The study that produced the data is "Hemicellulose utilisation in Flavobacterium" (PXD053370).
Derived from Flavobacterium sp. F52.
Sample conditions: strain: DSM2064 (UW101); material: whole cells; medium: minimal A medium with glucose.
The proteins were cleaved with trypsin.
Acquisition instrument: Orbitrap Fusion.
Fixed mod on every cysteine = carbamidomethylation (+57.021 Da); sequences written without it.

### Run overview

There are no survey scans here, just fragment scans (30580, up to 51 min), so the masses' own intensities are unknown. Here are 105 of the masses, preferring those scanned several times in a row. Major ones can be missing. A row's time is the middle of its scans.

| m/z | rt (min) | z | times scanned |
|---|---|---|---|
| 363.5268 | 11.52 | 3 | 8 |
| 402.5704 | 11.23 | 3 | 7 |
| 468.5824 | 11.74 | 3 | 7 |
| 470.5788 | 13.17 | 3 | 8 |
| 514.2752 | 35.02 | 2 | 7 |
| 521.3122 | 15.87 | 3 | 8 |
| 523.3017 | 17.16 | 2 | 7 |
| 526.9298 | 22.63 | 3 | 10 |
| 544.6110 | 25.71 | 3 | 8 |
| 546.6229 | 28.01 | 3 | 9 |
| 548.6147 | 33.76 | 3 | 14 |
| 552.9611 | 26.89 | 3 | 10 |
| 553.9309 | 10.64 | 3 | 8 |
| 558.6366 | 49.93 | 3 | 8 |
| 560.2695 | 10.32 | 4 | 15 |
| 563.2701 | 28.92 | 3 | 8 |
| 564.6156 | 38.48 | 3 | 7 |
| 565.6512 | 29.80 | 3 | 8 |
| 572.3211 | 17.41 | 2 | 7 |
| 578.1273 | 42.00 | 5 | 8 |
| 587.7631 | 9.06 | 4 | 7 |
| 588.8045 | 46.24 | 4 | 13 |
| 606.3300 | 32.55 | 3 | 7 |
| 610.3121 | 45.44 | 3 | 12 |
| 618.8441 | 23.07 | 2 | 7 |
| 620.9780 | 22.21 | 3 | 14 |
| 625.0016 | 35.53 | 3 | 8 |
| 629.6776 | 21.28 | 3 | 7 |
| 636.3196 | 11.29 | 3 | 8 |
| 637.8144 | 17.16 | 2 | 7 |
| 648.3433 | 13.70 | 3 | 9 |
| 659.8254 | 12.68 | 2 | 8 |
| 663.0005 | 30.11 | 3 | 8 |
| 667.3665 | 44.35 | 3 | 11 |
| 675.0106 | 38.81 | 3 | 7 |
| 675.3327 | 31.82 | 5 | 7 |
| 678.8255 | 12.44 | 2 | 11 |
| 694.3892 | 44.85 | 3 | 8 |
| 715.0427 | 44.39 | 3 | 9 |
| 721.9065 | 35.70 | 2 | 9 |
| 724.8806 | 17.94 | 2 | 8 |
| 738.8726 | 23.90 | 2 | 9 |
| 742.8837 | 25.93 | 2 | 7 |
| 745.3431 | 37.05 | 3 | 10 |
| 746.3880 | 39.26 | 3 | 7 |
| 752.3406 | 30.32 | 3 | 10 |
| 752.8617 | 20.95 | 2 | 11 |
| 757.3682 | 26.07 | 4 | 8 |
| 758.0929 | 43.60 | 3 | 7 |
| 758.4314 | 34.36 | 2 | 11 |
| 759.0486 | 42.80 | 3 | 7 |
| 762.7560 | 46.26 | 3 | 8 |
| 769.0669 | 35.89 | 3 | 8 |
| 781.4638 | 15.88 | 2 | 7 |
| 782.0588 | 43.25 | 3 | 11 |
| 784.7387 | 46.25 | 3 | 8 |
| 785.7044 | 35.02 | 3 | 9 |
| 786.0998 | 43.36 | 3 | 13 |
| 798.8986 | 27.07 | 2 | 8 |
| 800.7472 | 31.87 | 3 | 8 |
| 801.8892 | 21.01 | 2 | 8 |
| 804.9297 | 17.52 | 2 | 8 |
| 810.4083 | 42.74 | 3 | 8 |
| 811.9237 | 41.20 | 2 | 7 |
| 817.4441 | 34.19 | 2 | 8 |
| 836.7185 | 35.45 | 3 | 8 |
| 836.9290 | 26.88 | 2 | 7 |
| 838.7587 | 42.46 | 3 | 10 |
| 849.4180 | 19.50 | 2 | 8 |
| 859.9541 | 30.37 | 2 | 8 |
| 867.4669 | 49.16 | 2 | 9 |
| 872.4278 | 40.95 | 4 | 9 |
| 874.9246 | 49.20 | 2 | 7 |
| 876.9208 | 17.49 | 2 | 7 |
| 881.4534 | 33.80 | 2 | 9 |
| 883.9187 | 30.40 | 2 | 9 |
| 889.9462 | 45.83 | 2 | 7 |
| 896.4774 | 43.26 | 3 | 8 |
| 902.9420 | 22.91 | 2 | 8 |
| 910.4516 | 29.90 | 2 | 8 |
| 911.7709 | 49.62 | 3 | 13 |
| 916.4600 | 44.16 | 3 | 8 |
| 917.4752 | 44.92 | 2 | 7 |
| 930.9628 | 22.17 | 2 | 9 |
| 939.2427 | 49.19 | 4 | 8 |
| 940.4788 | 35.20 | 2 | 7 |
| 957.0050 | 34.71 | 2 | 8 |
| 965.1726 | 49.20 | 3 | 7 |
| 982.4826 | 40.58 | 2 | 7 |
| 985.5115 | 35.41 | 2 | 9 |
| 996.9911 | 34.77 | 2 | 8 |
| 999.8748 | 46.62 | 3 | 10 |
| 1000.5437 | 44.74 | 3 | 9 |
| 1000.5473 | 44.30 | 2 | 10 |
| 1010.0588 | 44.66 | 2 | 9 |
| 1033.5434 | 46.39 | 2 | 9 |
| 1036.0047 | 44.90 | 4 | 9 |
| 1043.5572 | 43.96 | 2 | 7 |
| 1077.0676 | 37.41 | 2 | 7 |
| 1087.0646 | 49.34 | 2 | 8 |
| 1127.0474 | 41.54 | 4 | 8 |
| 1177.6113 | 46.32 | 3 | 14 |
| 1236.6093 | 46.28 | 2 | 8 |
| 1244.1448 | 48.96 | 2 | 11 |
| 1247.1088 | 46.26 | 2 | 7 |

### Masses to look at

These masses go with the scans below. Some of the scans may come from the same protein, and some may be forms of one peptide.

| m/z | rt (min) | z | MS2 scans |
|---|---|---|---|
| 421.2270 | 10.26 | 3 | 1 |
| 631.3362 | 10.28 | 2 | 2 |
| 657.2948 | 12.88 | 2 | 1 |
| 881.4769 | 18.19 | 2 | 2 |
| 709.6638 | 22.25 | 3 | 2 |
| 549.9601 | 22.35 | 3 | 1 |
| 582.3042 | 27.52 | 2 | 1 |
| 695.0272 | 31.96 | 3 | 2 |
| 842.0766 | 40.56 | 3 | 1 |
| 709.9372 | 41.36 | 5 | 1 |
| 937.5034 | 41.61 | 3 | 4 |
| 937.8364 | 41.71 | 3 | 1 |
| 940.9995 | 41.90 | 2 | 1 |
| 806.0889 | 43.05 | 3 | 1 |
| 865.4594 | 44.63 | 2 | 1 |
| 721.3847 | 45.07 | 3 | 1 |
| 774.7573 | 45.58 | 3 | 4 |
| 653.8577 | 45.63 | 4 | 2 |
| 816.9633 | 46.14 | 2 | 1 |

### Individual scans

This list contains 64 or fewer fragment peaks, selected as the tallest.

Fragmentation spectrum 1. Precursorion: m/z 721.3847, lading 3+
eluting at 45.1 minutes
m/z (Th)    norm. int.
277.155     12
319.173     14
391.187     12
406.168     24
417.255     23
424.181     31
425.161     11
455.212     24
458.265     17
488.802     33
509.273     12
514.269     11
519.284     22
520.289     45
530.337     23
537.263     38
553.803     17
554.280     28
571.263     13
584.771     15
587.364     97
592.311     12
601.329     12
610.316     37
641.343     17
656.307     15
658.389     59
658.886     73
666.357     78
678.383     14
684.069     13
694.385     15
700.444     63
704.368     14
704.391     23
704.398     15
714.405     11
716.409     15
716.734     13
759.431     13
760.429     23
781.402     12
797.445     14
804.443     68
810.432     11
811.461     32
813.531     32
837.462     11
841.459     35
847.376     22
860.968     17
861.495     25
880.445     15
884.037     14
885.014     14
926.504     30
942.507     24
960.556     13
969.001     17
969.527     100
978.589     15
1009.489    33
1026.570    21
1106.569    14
Assignment: EPTNLYEPIEYILGLGGKR
Confidence in the match: 0.99
Lower-ranked matches: -
Labelled peaks: 417.255 [y4]; 530.337 [y5]; 587.364 [y6]; 700.444 [y7]; 813.531 [y8]; 488.802 [y9^2]; 658.389 [y12^2]; 804.443 [y14^2]; 860.968 [y15^2]; 847.376 [b7]; 714.405 [y13-NH3^2]; 424.181 [b4-H2O]; 425.161 [b4-NH3]; 537.263 [b5-H2O]; 519.284 [internal IEYI]; 658.886 [y12^2 13C]

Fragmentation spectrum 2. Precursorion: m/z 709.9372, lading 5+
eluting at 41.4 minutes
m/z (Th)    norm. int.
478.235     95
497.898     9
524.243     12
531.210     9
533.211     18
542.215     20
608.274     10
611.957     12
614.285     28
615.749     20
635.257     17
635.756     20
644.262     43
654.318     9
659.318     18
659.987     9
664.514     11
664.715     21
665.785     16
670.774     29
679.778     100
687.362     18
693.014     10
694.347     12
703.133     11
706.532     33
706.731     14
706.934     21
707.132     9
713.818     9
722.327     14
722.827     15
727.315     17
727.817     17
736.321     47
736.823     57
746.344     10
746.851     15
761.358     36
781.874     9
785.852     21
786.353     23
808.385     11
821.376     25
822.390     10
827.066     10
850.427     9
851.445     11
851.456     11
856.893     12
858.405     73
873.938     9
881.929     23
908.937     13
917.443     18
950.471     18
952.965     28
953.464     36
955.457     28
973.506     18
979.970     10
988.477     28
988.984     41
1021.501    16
Assignment: EVHGYHMNDFGAIVAAASLAHDIGNPPFGHSGEK
Confidence in the match: 0.90
Lower-ranked matches: -
Labelled peaks: 614.285 [y6]; 761.358 [y7]; 858.405 [y8]; 955.457 [y9]; 478.235 [y9^2]; 746.344 [y14^2]; 497.898 [y14^3]; 781.874 [y15^2]; 881.929 [y17^2]; 917.443 [y18^2]; 611.957 [y18^3]; 952.965 [y19^2]; 988.477 [y20^2]; 659.318 [y20^3]; 542.215 [b9^2]; 615.749 [b10^2]; 644.262 [b11^2]; 679.778 [b12^2]; 736.321 [b13^2]; 785.852 [b14^2]; 524.243 [b14^3]; 821.376 [b15^2]; 856.893 [b16^2]; 908.937 [y18-NH3^2]; 979.970 [y20-NH3^2]; 533.211 [b9-H2O^2]; 635.257 [b11-H2O^2]; 635.756 [b11-NH3^2]; 670.774 [b12-H2O^2]; 727.315 [b13-H2O^2]; 727.817 [b13-NH3^2]; 706.532 [p-NH3^5]; 706.731 [p-NH3^5 13C]; 706.934 [p-NH3^5 13C2]; 707.132 [p-NH3^5 13C3]; 736.823 [b13^2 13C]; 746.851 [y14^2 13C]; 786.353 [b14^2 13C]; 953.464 [y19^2 13C]; 988.984 [y20^2 13C]

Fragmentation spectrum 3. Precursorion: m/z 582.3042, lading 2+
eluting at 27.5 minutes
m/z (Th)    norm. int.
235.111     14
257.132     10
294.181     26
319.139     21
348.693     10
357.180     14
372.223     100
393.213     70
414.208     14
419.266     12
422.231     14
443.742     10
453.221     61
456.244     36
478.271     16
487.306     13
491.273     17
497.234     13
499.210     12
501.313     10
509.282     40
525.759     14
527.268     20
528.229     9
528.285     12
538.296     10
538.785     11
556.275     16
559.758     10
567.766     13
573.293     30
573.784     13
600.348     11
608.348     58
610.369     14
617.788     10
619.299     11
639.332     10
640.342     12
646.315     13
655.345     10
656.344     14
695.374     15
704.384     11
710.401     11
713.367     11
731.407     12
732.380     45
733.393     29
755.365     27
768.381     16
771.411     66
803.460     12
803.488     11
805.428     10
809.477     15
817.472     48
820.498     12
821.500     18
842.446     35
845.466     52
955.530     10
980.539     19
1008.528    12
Assignment: MRAPYLIYH
Confidence in the match: 0.99
Lower-ranked matches: -
Labelled peaks: 319.139 [y2]; 805.428 [y6]; 619.299 [b5]; 732.380 [b6]; 845.466 [b7]; 1008.528 [b8]; 704.384 [a6]; 817.472 [a7]; 980.539 [a8]; 573.293 [p-H2O^2]; 573.784 [p-NH3^2]

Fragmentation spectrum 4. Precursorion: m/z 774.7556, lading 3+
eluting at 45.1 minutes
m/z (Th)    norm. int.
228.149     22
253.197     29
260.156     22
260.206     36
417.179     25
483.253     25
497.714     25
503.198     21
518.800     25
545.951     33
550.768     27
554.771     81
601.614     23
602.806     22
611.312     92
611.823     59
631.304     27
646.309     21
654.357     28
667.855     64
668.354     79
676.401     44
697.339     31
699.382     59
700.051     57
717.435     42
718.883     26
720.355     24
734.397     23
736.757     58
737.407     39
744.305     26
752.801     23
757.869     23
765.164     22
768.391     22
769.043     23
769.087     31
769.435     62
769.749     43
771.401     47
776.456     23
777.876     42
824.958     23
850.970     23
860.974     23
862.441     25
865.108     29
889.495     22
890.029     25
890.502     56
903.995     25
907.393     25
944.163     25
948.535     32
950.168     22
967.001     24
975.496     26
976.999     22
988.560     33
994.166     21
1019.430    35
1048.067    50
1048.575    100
Assignment: NISNDEKAVHLIVNSLSDLLK
Confidence in the match: 0.90
Lower-ranked matches: -
Labelled peaks: 889.495 [y8]; 988.560 [y9]; 676.401 [y12^2]; 890.029 [y16^2]; 1048.067 [y19^2]; 554.771 [b10^2]; 611.312 [b11^2]; 667.855 [b12^2]; 975.496 [b18^2]; 769.087 [p-NH3^3]; 668.354 [b12^2 13C]; 1048.575 [y19^2 13C]

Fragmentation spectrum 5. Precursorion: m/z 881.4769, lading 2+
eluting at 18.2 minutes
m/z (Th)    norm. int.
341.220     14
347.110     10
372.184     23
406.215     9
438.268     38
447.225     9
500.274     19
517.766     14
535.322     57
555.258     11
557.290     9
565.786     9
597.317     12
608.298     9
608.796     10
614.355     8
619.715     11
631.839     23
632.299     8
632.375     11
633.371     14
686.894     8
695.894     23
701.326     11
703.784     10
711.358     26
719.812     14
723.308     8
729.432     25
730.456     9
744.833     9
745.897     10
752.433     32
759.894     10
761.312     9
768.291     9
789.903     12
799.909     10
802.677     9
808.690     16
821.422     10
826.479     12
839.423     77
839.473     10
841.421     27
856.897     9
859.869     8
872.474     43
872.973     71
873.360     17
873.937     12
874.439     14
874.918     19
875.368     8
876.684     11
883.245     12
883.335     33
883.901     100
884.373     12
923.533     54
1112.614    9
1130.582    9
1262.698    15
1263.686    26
Assignment: EEIKPNQPPPPPPPPK
Confidence in the match: 0.99
Lower-ranked matches: -
Labelled peaks: 341.220 [y3]; 438.268 [y4]; 535.322 [y5]; 632.375 [y6]; 729.432 [y7]; 826.479 [y8]; 923.533 [y9]; 1262.698 [y12]; 631.839 [y12^2]; 695.894 [y13^2]; 752.433 [y14^2]; 500.274 [b4]; 597.317 [b5]; 711.358 [b6]; 839.423 [b7]; 1130.582 [b10]; 565.786 [b10^2]; 759.894 [b14^2]; 821.422 [b7-H2O]; 557.290 [b10-NH3^2]; 799.909 [b15-NH3^2]; 872.474 [p-H2O^2]; 872.973 [p-NH3^2]

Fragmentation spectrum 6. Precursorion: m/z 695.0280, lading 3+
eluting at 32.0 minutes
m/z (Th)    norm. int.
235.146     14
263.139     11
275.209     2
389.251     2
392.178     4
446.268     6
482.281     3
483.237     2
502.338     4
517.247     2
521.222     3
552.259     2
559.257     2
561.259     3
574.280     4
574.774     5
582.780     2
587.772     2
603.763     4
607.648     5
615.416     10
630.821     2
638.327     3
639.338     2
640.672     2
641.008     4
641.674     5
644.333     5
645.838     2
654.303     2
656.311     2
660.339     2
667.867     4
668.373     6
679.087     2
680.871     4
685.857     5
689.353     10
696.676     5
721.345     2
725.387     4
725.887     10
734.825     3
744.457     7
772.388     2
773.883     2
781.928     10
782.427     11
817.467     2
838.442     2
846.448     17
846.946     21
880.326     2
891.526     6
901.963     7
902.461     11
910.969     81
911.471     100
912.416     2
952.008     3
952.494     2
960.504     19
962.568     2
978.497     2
Assignment: YVEEIDRESAFEILNKK
Confidence in the match: 0.99
Lower-ranked matches: -
Labelled peaks: 275.209 [y2]; 389.251 [y3]; 502.338 [y4]; 615.416 [y5]; 744.457 [y6]; 891.526 [y7]; 446.268 [y7^2]; 962.568 [y8]; 667.867 [y11^2]; 725.387 [y12^2]; 781.928 [y13^2]; 846.448 [y14^2]; 910.969 [y15^2]; 607.648 [y15^3]; 960.504 [y16^2]; 640.672 [y16^3]; 263.139 [b2]; 392.178 [b3]; 521.222 [b4]; 561.259 [b9^2]; 734.825 [b12^2]; 901.963 [y15-H2O^2]; 902.461 [y15-NH3^2]; 552.259 [b9-H2O^2]; 587.772 [b10-H2O^2]; 235.146 [a2]; 689.353 [p-NH3^3]; 668.373 [y11^2 13C]; 782.427 [y13^2 13C]; 846.946 [y14^2 13C]; 911.471 [y15^2 13C]

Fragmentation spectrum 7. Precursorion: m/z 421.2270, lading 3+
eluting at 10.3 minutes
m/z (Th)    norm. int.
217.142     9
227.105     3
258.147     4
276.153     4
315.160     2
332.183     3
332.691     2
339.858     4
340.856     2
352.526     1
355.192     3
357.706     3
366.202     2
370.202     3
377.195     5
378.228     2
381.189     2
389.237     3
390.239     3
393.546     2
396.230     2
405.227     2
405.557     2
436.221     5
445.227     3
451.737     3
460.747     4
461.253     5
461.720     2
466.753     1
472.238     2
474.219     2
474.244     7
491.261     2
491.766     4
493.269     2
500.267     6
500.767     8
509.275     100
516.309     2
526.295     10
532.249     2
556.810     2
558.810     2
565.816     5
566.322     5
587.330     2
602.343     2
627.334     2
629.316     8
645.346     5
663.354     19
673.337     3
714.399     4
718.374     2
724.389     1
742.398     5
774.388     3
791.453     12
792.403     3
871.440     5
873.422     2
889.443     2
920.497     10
Assignment: MLPEKHHLEK
Confidence in the match: 0.99
Lower-ranked matches: -
Labelled peaks: 276.153 [y2]; 389.237 [y3]; 526.295 [y4]; 663.354 [y5]; 332.183 [y5^2]; 791.453 [y6]; 396.230 [y6^2]; 920.497 [y7]; 460.747 [y7^2]; 509.275 [y8^2]; 565.816 [y9^2]; 873.422 [b7]; 258.147 [y2-H2O]; 645.346 [y5-H2O]; 451.737 [y7-H2O^2]; 500.267 [y8-H2O^2]; 500.767 [y8-NH3^2]; 556.810 [y9-H2O^2]; 718.374 [b6-H2O]; 629.316 [internal PEKHH]; 742.398 [internal PEKHHL]; 566.322 [y9^2 13C]

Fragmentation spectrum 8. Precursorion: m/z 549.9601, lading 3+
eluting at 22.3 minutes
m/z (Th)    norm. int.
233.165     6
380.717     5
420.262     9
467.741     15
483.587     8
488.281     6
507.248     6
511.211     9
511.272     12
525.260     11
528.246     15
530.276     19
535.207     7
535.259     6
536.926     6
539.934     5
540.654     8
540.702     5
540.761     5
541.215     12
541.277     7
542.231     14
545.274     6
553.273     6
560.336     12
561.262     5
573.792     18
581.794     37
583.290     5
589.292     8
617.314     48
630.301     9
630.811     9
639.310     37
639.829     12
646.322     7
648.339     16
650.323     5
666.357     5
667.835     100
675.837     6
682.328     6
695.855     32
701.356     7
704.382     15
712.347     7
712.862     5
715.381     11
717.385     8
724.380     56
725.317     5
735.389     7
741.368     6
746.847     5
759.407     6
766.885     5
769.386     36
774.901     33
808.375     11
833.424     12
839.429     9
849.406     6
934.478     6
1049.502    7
Assignment: VTITALDTEHYTKR
Confidence in the match: 0.99
Lower-ranked matches: -
Labelled peaks: 704.382 [y5]; 833.424 [y6]; 934.478 [y7]; 467.741 [y7^2]; 1049.502 [y8]; 525.260 [y8^2]; 581.794 [y9^2]; 617.314 [y10^2]; 667.835 [y11^2]; 724.380 [y12^2]; 774.901 [y13^2]; 541.277 [b10^2]; 715.381 [y12-H2O^2]

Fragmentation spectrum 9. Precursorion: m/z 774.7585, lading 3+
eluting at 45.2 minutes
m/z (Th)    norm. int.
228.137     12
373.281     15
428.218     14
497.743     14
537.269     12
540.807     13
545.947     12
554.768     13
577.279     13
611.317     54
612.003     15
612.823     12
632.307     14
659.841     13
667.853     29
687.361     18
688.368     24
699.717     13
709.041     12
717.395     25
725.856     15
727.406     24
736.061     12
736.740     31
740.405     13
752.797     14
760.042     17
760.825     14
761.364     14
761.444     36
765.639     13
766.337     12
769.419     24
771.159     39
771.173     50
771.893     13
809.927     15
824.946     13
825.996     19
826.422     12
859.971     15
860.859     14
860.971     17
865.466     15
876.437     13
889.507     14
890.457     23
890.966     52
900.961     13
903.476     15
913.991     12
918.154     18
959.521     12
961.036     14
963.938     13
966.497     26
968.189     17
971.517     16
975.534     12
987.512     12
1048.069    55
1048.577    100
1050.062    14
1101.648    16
Same precursor as scan 4 and at about the same time. Recurring here: scan 4's b10^2, b11^2, b12^2, y8 and y19^2.
Assignment: NISNDEKAVHLIVNSLSDLLK
Confidence in the match: 0.90
Lower-ranked matches: -
Labelled peaks: 373.281 [y3]; 889.507 [y8]; 1101.648 [y10]; 761.444 [y14^2]; 1048.069 [y19^2]; 736.740 [y20^3]; 228.137 [b2]; 554.768 [b10^2]; 611.317 [b11^2]; 667.853 [b12^2]; 717.395 [b13^2]; 865.466 [b16-H2O^2]; 966.497 [b18-H2O^2]; 1048.577 [y19^2 13C]

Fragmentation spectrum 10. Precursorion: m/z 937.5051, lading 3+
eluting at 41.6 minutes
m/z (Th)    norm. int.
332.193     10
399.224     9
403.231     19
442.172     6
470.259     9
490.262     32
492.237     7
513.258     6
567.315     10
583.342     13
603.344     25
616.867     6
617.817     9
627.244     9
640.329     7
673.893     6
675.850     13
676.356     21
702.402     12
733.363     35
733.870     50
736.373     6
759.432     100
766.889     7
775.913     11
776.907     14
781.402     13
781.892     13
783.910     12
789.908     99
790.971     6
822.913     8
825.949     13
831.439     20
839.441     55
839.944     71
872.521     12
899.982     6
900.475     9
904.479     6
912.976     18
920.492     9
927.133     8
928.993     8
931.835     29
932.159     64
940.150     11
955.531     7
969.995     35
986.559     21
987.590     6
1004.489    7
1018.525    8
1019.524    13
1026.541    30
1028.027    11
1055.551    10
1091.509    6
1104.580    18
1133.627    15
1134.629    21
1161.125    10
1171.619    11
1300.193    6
Assignment: LVGEALQKDPNNADLVFNLGVLSANAK
Confidence in the match: 0.99
Lower-ranked matches: -
Labelled peaks: 332.193 [y3]; 403.231 [y4]; 490.262 [y5]; 603.344 [y6]; 759.432 [y8]; 872.521 [y9]; 986.559 [y10]; 1133.627 [y11]; 567.315 [y11^2]; 928.993 [y18^2]; 399.224 [b4]; 470.259 [b5]; 583.342 [b6]; 640.329 [b12^2]; 675.850 [b13^2]; 733.363 [b14^2]; 789.908 [b15^2]; 839.441 [b16^2]; 912.976 [b17^2]; 969.995 [b18^2]; 1026.541 [b19^2]; 1104.580 [b21^2]; 1161.125 [b22^2]; 781.402 [b15-NH3^2]; 931.835 [p-NH3^3]; 676.356 [b13^2 13C]; 733.870 [b14^2 13C]; 839.944 [b16^2 13C]; 1134.629 [y11 13C]

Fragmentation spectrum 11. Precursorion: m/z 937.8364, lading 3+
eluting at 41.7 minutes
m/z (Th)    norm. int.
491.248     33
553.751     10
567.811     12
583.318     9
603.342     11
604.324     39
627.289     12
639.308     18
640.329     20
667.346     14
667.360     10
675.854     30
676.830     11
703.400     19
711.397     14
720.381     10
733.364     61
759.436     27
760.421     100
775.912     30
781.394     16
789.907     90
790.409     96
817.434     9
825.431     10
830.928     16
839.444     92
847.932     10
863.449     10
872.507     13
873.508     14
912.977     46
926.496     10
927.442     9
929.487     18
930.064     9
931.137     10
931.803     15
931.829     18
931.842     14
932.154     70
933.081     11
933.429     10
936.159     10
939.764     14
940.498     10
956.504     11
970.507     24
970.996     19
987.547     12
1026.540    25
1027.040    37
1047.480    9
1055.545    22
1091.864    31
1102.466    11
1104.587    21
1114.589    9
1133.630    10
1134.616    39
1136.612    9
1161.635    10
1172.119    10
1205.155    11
Against scan 10, the neutral mass is about 0.99 Da heavier. Shared peaks include that scan's b12^2, b13^2, b14^2, b15^2, b16^2, b17^2, b19^2 and b21^2. Moved by the same mass: scan 10's y5 to 491.248, y6 to 604.324, y8 to 760.421, y9 to 873.508, y10 to 987.547.
Assignment: LVGEALQKDPNNADLVFNLGVLSAN(deam)AK
Confidence in the match: 0.85
Lower-ranked matches: -
Labelled peaks: 491.248 [y5]; 604.324 [y6]; 703.400 [y7]; 760.421 [y8]; 873.508 [y9]; 987.547 [y10]; 1134.616 [y11]; 567.811 [y11^2]; 929.487 [y18^2]; 711.397 [b7]; 583.318 [b11^2]; 640.329 [b12^2]; 675.854 [b13^2]; 733.364 [b14^2]; 789.907 [b15^2]; 839.444 [b16^2]; 912.977 [b17^2]; 1026.540 [b19^2]; 1104.587 [b21^2]; 667.346 [b13-NH3^2]; 781.394 [b15-NH3^2]; 830.928 [b16-NH3^2]; 931.829 [p-H2O^3]; 932.154 [p-NH3^3]; 790.409 [b15^2 13C]; 1027.040 [b19^2 13C]

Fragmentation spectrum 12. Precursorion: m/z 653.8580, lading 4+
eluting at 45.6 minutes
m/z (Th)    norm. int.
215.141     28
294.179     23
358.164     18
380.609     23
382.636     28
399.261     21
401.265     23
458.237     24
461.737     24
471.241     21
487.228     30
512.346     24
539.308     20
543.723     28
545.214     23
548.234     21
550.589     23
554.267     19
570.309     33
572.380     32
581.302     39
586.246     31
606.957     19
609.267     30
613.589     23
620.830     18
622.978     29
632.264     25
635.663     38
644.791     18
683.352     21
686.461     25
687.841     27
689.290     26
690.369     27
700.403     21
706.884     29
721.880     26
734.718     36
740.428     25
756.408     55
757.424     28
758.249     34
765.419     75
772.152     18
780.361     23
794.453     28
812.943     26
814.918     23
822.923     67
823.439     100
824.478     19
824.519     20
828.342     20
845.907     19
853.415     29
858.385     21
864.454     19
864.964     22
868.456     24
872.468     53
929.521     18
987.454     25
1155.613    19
Assignment: SVVIIEDIVDTGNTIEELKHLFK
Confidence in the match: 0.90
Lower-ranked matches: -
Labelled peaks: 294.179 [y2]; 765.419 [y13^2]; 822.923 [y14^2]; 872.468 [y15^2]; 399.261 [b4]; 512.346 [b5]; 756.408 [b7]; 1155.613 [y20-NH3^2]

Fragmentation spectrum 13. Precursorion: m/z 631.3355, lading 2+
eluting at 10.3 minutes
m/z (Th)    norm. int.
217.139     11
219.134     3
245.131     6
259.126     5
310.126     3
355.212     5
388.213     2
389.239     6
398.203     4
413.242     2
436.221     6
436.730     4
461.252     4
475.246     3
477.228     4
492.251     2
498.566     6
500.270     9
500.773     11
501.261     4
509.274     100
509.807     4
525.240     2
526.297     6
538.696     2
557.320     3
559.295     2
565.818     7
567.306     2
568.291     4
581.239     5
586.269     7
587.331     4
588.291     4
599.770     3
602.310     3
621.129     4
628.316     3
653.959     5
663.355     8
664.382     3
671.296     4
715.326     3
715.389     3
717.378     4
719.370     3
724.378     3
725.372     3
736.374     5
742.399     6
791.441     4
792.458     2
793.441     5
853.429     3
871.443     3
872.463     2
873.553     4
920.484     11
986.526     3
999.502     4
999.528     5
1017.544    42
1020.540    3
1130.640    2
The same neutral mass as scan 7, at another charge and at about the same time. The peaks in common include that scan's y3, y4, y5, y6, y7, y8^2 and y9^2.
Assignment: MLPEKHHLEK
Confidence in the match: 0.99
Lower-ranked matches: -
Labelled peaks: 389.239 [y3]; 526.297 [y4]; 663.355 [y5]; 791.441 [y6]; 920.484 [y7]; 1017.544 [y8]; 509.274 [y8^2]; 1130.640 [y9]; 565.818 [y9^2]; 245.131 [b2]; 736.374 [b6]; 986.526 [b8]; 259.126 [y2-NH3]; 999.528 [y8-H2O]; 500.270 [y8-H2O^2]; 217.139 [a2]; 742.399 [internal PEKHHL]; 500.773 [y8-H2O^2 13C]

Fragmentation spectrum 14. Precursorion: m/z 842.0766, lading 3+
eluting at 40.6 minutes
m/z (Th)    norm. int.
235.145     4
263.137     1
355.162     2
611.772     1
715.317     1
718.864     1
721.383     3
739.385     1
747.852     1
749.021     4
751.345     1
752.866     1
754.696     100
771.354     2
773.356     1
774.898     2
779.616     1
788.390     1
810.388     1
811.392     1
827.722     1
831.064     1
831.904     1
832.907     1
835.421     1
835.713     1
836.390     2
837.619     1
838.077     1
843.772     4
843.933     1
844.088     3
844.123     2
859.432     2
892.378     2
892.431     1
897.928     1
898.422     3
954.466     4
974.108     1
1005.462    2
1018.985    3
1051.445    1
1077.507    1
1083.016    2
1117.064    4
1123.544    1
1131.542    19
Assignment: YVPQELMDQWELRDPVTNYK
Confidence in the match: 0.90
Lower-ranked matches: -
Labelled peaks: 721.383 [y6]; 774.898 [y12^2]; 897.928 [y14^2]; 954.466 [y15^2]; 1018.985 [y16^2]; 1083.016 [y17^2]; 1131.542 [y18^2]; 754.696 [y18^3]; 263.137 [b2]; 235.145 [a2]; 836.390 [p-NH3^3]; 355.162 [internal PQE]

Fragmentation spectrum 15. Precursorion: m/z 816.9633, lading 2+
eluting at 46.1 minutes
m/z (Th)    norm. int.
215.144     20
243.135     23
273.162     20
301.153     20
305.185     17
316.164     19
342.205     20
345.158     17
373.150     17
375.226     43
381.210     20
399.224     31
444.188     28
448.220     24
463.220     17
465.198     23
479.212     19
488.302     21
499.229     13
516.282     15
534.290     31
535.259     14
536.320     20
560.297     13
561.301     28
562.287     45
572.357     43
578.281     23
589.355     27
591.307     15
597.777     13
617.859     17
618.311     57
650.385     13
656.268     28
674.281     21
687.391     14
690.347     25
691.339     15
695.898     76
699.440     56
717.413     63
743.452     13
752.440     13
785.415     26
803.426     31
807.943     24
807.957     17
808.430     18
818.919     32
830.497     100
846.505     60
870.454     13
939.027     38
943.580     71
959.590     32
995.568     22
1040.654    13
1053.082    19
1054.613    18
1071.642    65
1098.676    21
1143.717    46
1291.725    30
Assignment: EIVGYQIIQTLLDK
Confidence in the match: 0.99
Lower-ranked matches: -
Labelled peaks: 375.226 [y3]; 488.302 [y4]; 589.355 [y5]; 717.413 [y6]; 830.497 [y7]; 943.580 [y8]; 1071.642 [y9]; 536.320 [y9^2]; 617.859 [y10^2]; 1291.725 [y11]; 695.898 [y12^2]; 752.440 [y13^2]; 243.135 [b2]; 342.205 [b3]; 399.224 [b4]; 562.287 [b5]; 690.347 [b6]; 803.426 [b7]; 1054.613 [y9-NH3]; 687.391 [y12-NH3^2]; 381.210 [b4-H2O]; 785.415 [b7-H2O]; 534.290 [a5]; 807.957 [p-H2O^2]; 448.220 [internal VGYQ]

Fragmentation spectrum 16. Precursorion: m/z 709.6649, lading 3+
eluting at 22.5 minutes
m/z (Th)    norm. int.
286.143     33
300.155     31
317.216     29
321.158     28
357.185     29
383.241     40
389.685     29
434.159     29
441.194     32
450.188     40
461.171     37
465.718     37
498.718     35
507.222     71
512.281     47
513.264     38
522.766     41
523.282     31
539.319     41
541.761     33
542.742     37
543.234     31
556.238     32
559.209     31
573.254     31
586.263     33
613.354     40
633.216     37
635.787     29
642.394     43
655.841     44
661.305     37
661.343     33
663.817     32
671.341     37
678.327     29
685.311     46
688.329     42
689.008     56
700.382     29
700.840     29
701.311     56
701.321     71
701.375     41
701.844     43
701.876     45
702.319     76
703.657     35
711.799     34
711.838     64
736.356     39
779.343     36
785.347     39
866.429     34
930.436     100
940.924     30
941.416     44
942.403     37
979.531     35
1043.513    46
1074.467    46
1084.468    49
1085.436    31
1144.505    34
Assignment: VEHPDNSYAALDGM(ox)VEHVK
Confidence in the match: 0.99
Lower-ranked matches: -
Labelled peaks: 383.241 [y3]; 512.281 [y4]; 930.436 [y8]; 465.718 [y8^2]; 1043.513 [y9]; 779.343 [b7]; 942.403 [b8]; 507.222 [b9^2]; 1084.468 [b10]; 542.742 [b10^2]; 685.311 [b13^2]; 941.416 [b17^2]; 513.264 [y9-H2O^2]; 940.924 [y17-H2O^2]; 703.657 [p-H2O^3]; 286.143 [internal LDG]; 300.155 [internal ALD]

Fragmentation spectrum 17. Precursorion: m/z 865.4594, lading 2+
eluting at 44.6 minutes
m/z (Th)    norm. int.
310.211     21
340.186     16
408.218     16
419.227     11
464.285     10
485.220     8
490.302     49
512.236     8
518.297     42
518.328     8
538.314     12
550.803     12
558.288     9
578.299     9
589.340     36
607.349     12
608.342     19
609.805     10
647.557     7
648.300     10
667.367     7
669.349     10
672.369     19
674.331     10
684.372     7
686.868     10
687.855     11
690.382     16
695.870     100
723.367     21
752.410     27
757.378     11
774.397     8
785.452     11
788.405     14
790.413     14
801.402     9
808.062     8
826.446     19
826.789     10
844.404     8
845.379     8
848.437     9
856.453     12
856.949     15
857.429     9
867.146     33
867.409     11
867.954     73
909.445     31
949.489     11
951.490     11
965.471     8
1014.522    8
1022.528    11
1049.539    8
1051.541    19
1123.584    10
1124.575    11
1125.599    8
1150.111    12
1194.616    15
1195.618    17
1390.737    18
Assignment: EPLPVATIWDISFNK
Confidence in the match: 0.99
Lower-ranked matches: -
Labelled peaks: 408.218 [y3]; 608.342 [y5]; 723.367 [y6]; 909.445 [y7]; 1022.528 [y8]; 1123.584 [y9]; 1194.616 [y10]; 1390.737 [y12]; 695.870 [y12^2]; 752.410 [y13^2]; 340.186 [b3]; 607.349 [b6]; 686.868 [y12-H2O^2]; 419.227 [b4-H2O]; 518.297 [b5-H2O]; 589.340 [b6-H2O]; 690.382 [b7-H2O]; 856.453 [p-H2O^2]; 856.949 [p-NH3^2]; 310.211 [internal LPV]; 1195.618 [y10 13C]

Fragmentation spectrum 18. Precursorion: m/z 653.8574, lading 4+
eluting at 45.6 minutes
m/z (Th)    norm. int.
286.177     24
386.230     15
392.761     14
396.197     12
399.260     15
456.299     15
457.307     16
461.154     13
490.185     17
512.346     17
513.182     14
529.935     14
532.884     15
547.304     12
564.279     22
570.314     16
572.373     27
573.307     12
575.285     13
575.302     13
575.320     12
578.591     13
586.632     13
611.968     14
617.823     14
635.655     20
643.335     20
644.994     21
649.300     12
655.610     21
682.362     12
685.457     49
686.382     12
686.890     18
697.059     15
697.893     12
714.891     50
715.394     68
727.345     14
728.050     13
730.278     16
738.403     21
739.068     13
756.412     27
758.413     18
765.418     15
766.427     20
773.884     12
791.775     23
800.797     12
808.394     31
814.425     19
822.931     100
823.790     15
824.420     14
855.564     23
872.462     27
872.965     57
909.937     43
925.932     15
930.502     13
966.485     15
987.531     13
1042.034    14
Same precursor as scan 12 and at about the same time. Recurring here: scan 12's b4, b5, b7, y13^2, y14^2 and y15^2.
Assignment: SVVIIEDIVDTGNTIEELKHLFK
Confidence in the match: 0.90
Lower-ranked matches: -
Labelled peaks: 386.230 [y9^3]; 686.382 [y11^2]; 714.891 [y12^2]; 765.418 [y13^2]; 822.931 [y14^2]; 872.462 [y15^2]; 286.177 [b3]; 399.260 [b4]; 512.346 [b5]; 756.412 [b7]; 814.425 [y14-NH3^2]; 1042.034 [y18-H2O^2]; 738.403 [b7-H2O]; 715.394 [y12^2 13C]

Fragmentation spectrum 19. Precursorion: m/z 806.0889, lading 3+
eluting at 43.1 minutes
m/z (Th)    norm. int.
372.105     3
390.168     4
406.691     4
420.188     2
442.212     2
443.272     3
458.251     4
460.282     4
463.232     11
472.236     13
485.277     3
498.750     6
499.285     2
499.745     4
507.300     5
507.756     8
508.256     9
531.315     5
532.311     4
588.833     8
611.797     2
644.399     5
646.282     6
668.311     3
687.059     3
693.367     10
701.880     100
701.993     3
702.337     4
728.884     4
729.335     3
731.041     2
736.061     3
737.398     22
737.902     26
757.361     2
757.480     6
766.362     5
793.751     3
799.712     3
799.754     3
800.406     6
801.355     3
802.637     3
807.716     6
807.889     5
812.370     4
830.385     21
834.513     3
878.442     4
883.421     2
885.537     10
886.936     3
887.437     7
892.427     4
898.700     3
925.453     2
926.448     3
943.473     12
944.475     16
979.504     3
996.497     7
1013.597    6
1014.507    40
Assignment: NEKIDETIAPEYQQLLAALEK
Confidence in the match: 0.99
Lower-ranked matches: -
Labelled peaks: 531.315 [y5]; 644.399 [y6]; 757.480 [y7]; 885.537 [y8]; 443.272 [y8^2]; 1013.597 [y9]; 507.300 [y9^2]; 588.833 [y10^2]; 701.880 [y12^2]; 737.398 [y13^2]; 729.335 [b6]; 830.385 [b7]; 943.473 [b8]; 472.236 [b8^2]; 1014.507 [b9]; 507.756 [b9^2]; 702.337 [b12^2]; 766.362 [b13^2]; 886.936 [b15^2]; 693.367 [y12-NH3^2]; 728.884 [y13-NH3^2]; 812.370 [b7-H2O]; 406.691 [b7-H2O^2]; 925.453 [b8-H2O]; 926.448 [b8-NH3]; 463.232 [b8-H2O^2]; 996.497 [b9-H2O]; 498.750 [b9-H2O^2]; 611.797 [b11-H2O^2]; 757.361 [b13-H2O^2]; 800.406 [p-NH3^3]; 420.188 [internal YQQ]; 646.282 [internal PEYQQ]; 508.256 [b9^2 13C]; 737.902 [y13^2 13C]

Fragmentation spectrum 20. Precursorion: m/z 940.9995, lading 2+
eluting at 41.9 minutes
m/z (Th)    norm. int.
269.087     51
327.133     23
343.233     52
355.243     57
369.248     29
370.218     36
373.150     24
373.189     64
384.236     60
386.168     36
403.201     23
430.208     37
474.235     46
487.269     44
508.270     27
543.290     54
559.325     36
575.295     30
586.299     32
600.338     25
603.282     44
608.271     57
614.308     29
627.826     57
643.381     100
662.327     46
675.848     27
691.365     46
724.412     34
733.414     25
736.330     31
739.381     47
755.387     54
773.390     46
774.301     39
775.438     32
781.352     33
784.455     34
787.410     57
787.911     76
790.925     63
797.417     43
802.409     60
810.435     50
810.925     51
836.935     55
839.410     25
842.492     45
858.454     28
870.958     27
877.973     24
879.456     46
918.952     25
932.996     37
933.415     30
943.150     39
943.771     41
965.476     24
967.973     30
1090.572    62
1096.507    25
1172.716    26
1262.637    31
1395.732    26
Assignment: MGLALGFTPGNVNYIVSK
Confidence in the match: 0.60
Lower-ranked matches: -
Labelled peaks: 1090.572 [y10]; 1395.732 [y13]; 373.189 [b4]; 543.290 [b6]; 773.390 [b8-H2O]

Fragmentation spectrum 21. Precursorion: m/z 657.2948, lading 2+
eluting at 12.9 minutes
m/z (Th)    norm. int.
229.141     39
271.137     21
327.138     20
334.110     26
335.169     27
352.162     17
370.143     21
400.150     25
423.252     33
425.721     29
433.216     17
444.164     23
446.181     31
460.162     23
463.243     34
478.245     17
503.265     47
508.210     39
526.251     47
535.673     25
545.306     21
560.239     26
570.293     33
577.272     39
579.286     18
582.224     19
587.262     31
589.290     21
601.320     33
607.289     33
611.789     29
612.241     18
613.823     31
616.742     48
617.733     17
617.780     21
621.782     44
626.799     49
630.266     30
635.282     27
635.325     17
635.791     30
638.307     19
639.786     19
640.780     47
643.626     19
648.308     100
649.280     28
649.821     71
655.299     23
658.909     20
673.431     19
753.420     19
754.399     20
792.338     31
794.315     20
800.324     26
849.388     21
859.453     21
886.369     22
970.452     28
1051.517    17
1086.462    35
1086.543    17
Assignment: EVDTSQQYTDK
Confidence in the match: 0.60
Lower-ranked matches: -
Labelled peaks: 526.251 [y4]; 970.452 [y8]

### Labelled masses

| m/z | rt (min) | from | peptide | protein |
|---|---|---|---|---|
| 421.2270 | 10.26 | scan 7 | MLPEKHHLEK | dgt |
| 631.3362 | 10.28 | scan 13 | MLPEKHHLEK | dgt |
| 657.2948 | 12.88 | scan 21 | EVDTSQQYTDK (uncertain) | - |
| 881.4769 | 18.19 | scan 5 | EEIKPNQPPPPPPPPK | - |
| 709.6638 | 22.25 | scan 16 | VEHPDNSYAALDGM(ox)VEHVK | - |
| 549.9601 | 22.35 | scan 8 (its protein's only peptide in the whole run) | VTITALDTEHYTKR | pgdS (rests on one peptide) |
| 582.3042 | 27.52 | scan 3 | MRAPYLIYH | - |
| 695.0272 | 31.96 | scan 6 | YVEEIDRESAFEILNKK | - |
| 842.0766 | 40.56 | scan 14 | YVPQELMDQWELRDPVTNYK | - |
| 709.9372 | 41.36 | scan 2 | EVHGYHMNDFGAIVAAASLAHDIGNPPFGHSGEK | dgt |
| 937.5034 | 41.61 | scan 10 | LVGEALQKDPNNADLVFNLGVLSANAK | - |
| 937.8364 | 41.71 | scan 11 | LVGEALQKDPNNADLVFNLGVLSAN(deam)AK | - |
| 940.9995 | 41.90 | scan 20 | MGLALGFTPGNVNYIVSK (uncertain) | - |
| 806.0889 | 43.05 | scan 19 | NEKIDETIAPEYQQLLAALEK | - |
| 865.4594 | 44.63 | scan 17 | EPLPVATIWDISFNK | - |
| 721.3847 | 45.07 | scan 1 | EPTNLYEPIEYILGLGGKR | - |
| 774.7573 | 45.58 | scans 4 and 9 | NISNDEKAVHLIVNSLSDLLK | - |
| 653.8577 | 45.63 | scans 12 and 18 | SVVIIEDIVDTGNTIEELKHLFK | - |
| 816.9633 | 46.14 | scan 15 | EIVGYQIIQTLLDK | dgt |

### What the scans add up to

- Scans 2, 7, 13 and 15: 3 peptides of DGTPase (dgt, A0AAC9CY04, Flavobacterium anhuiense). These scans cover residues 95-128, 368-381 and 404-413 of its 448 residues.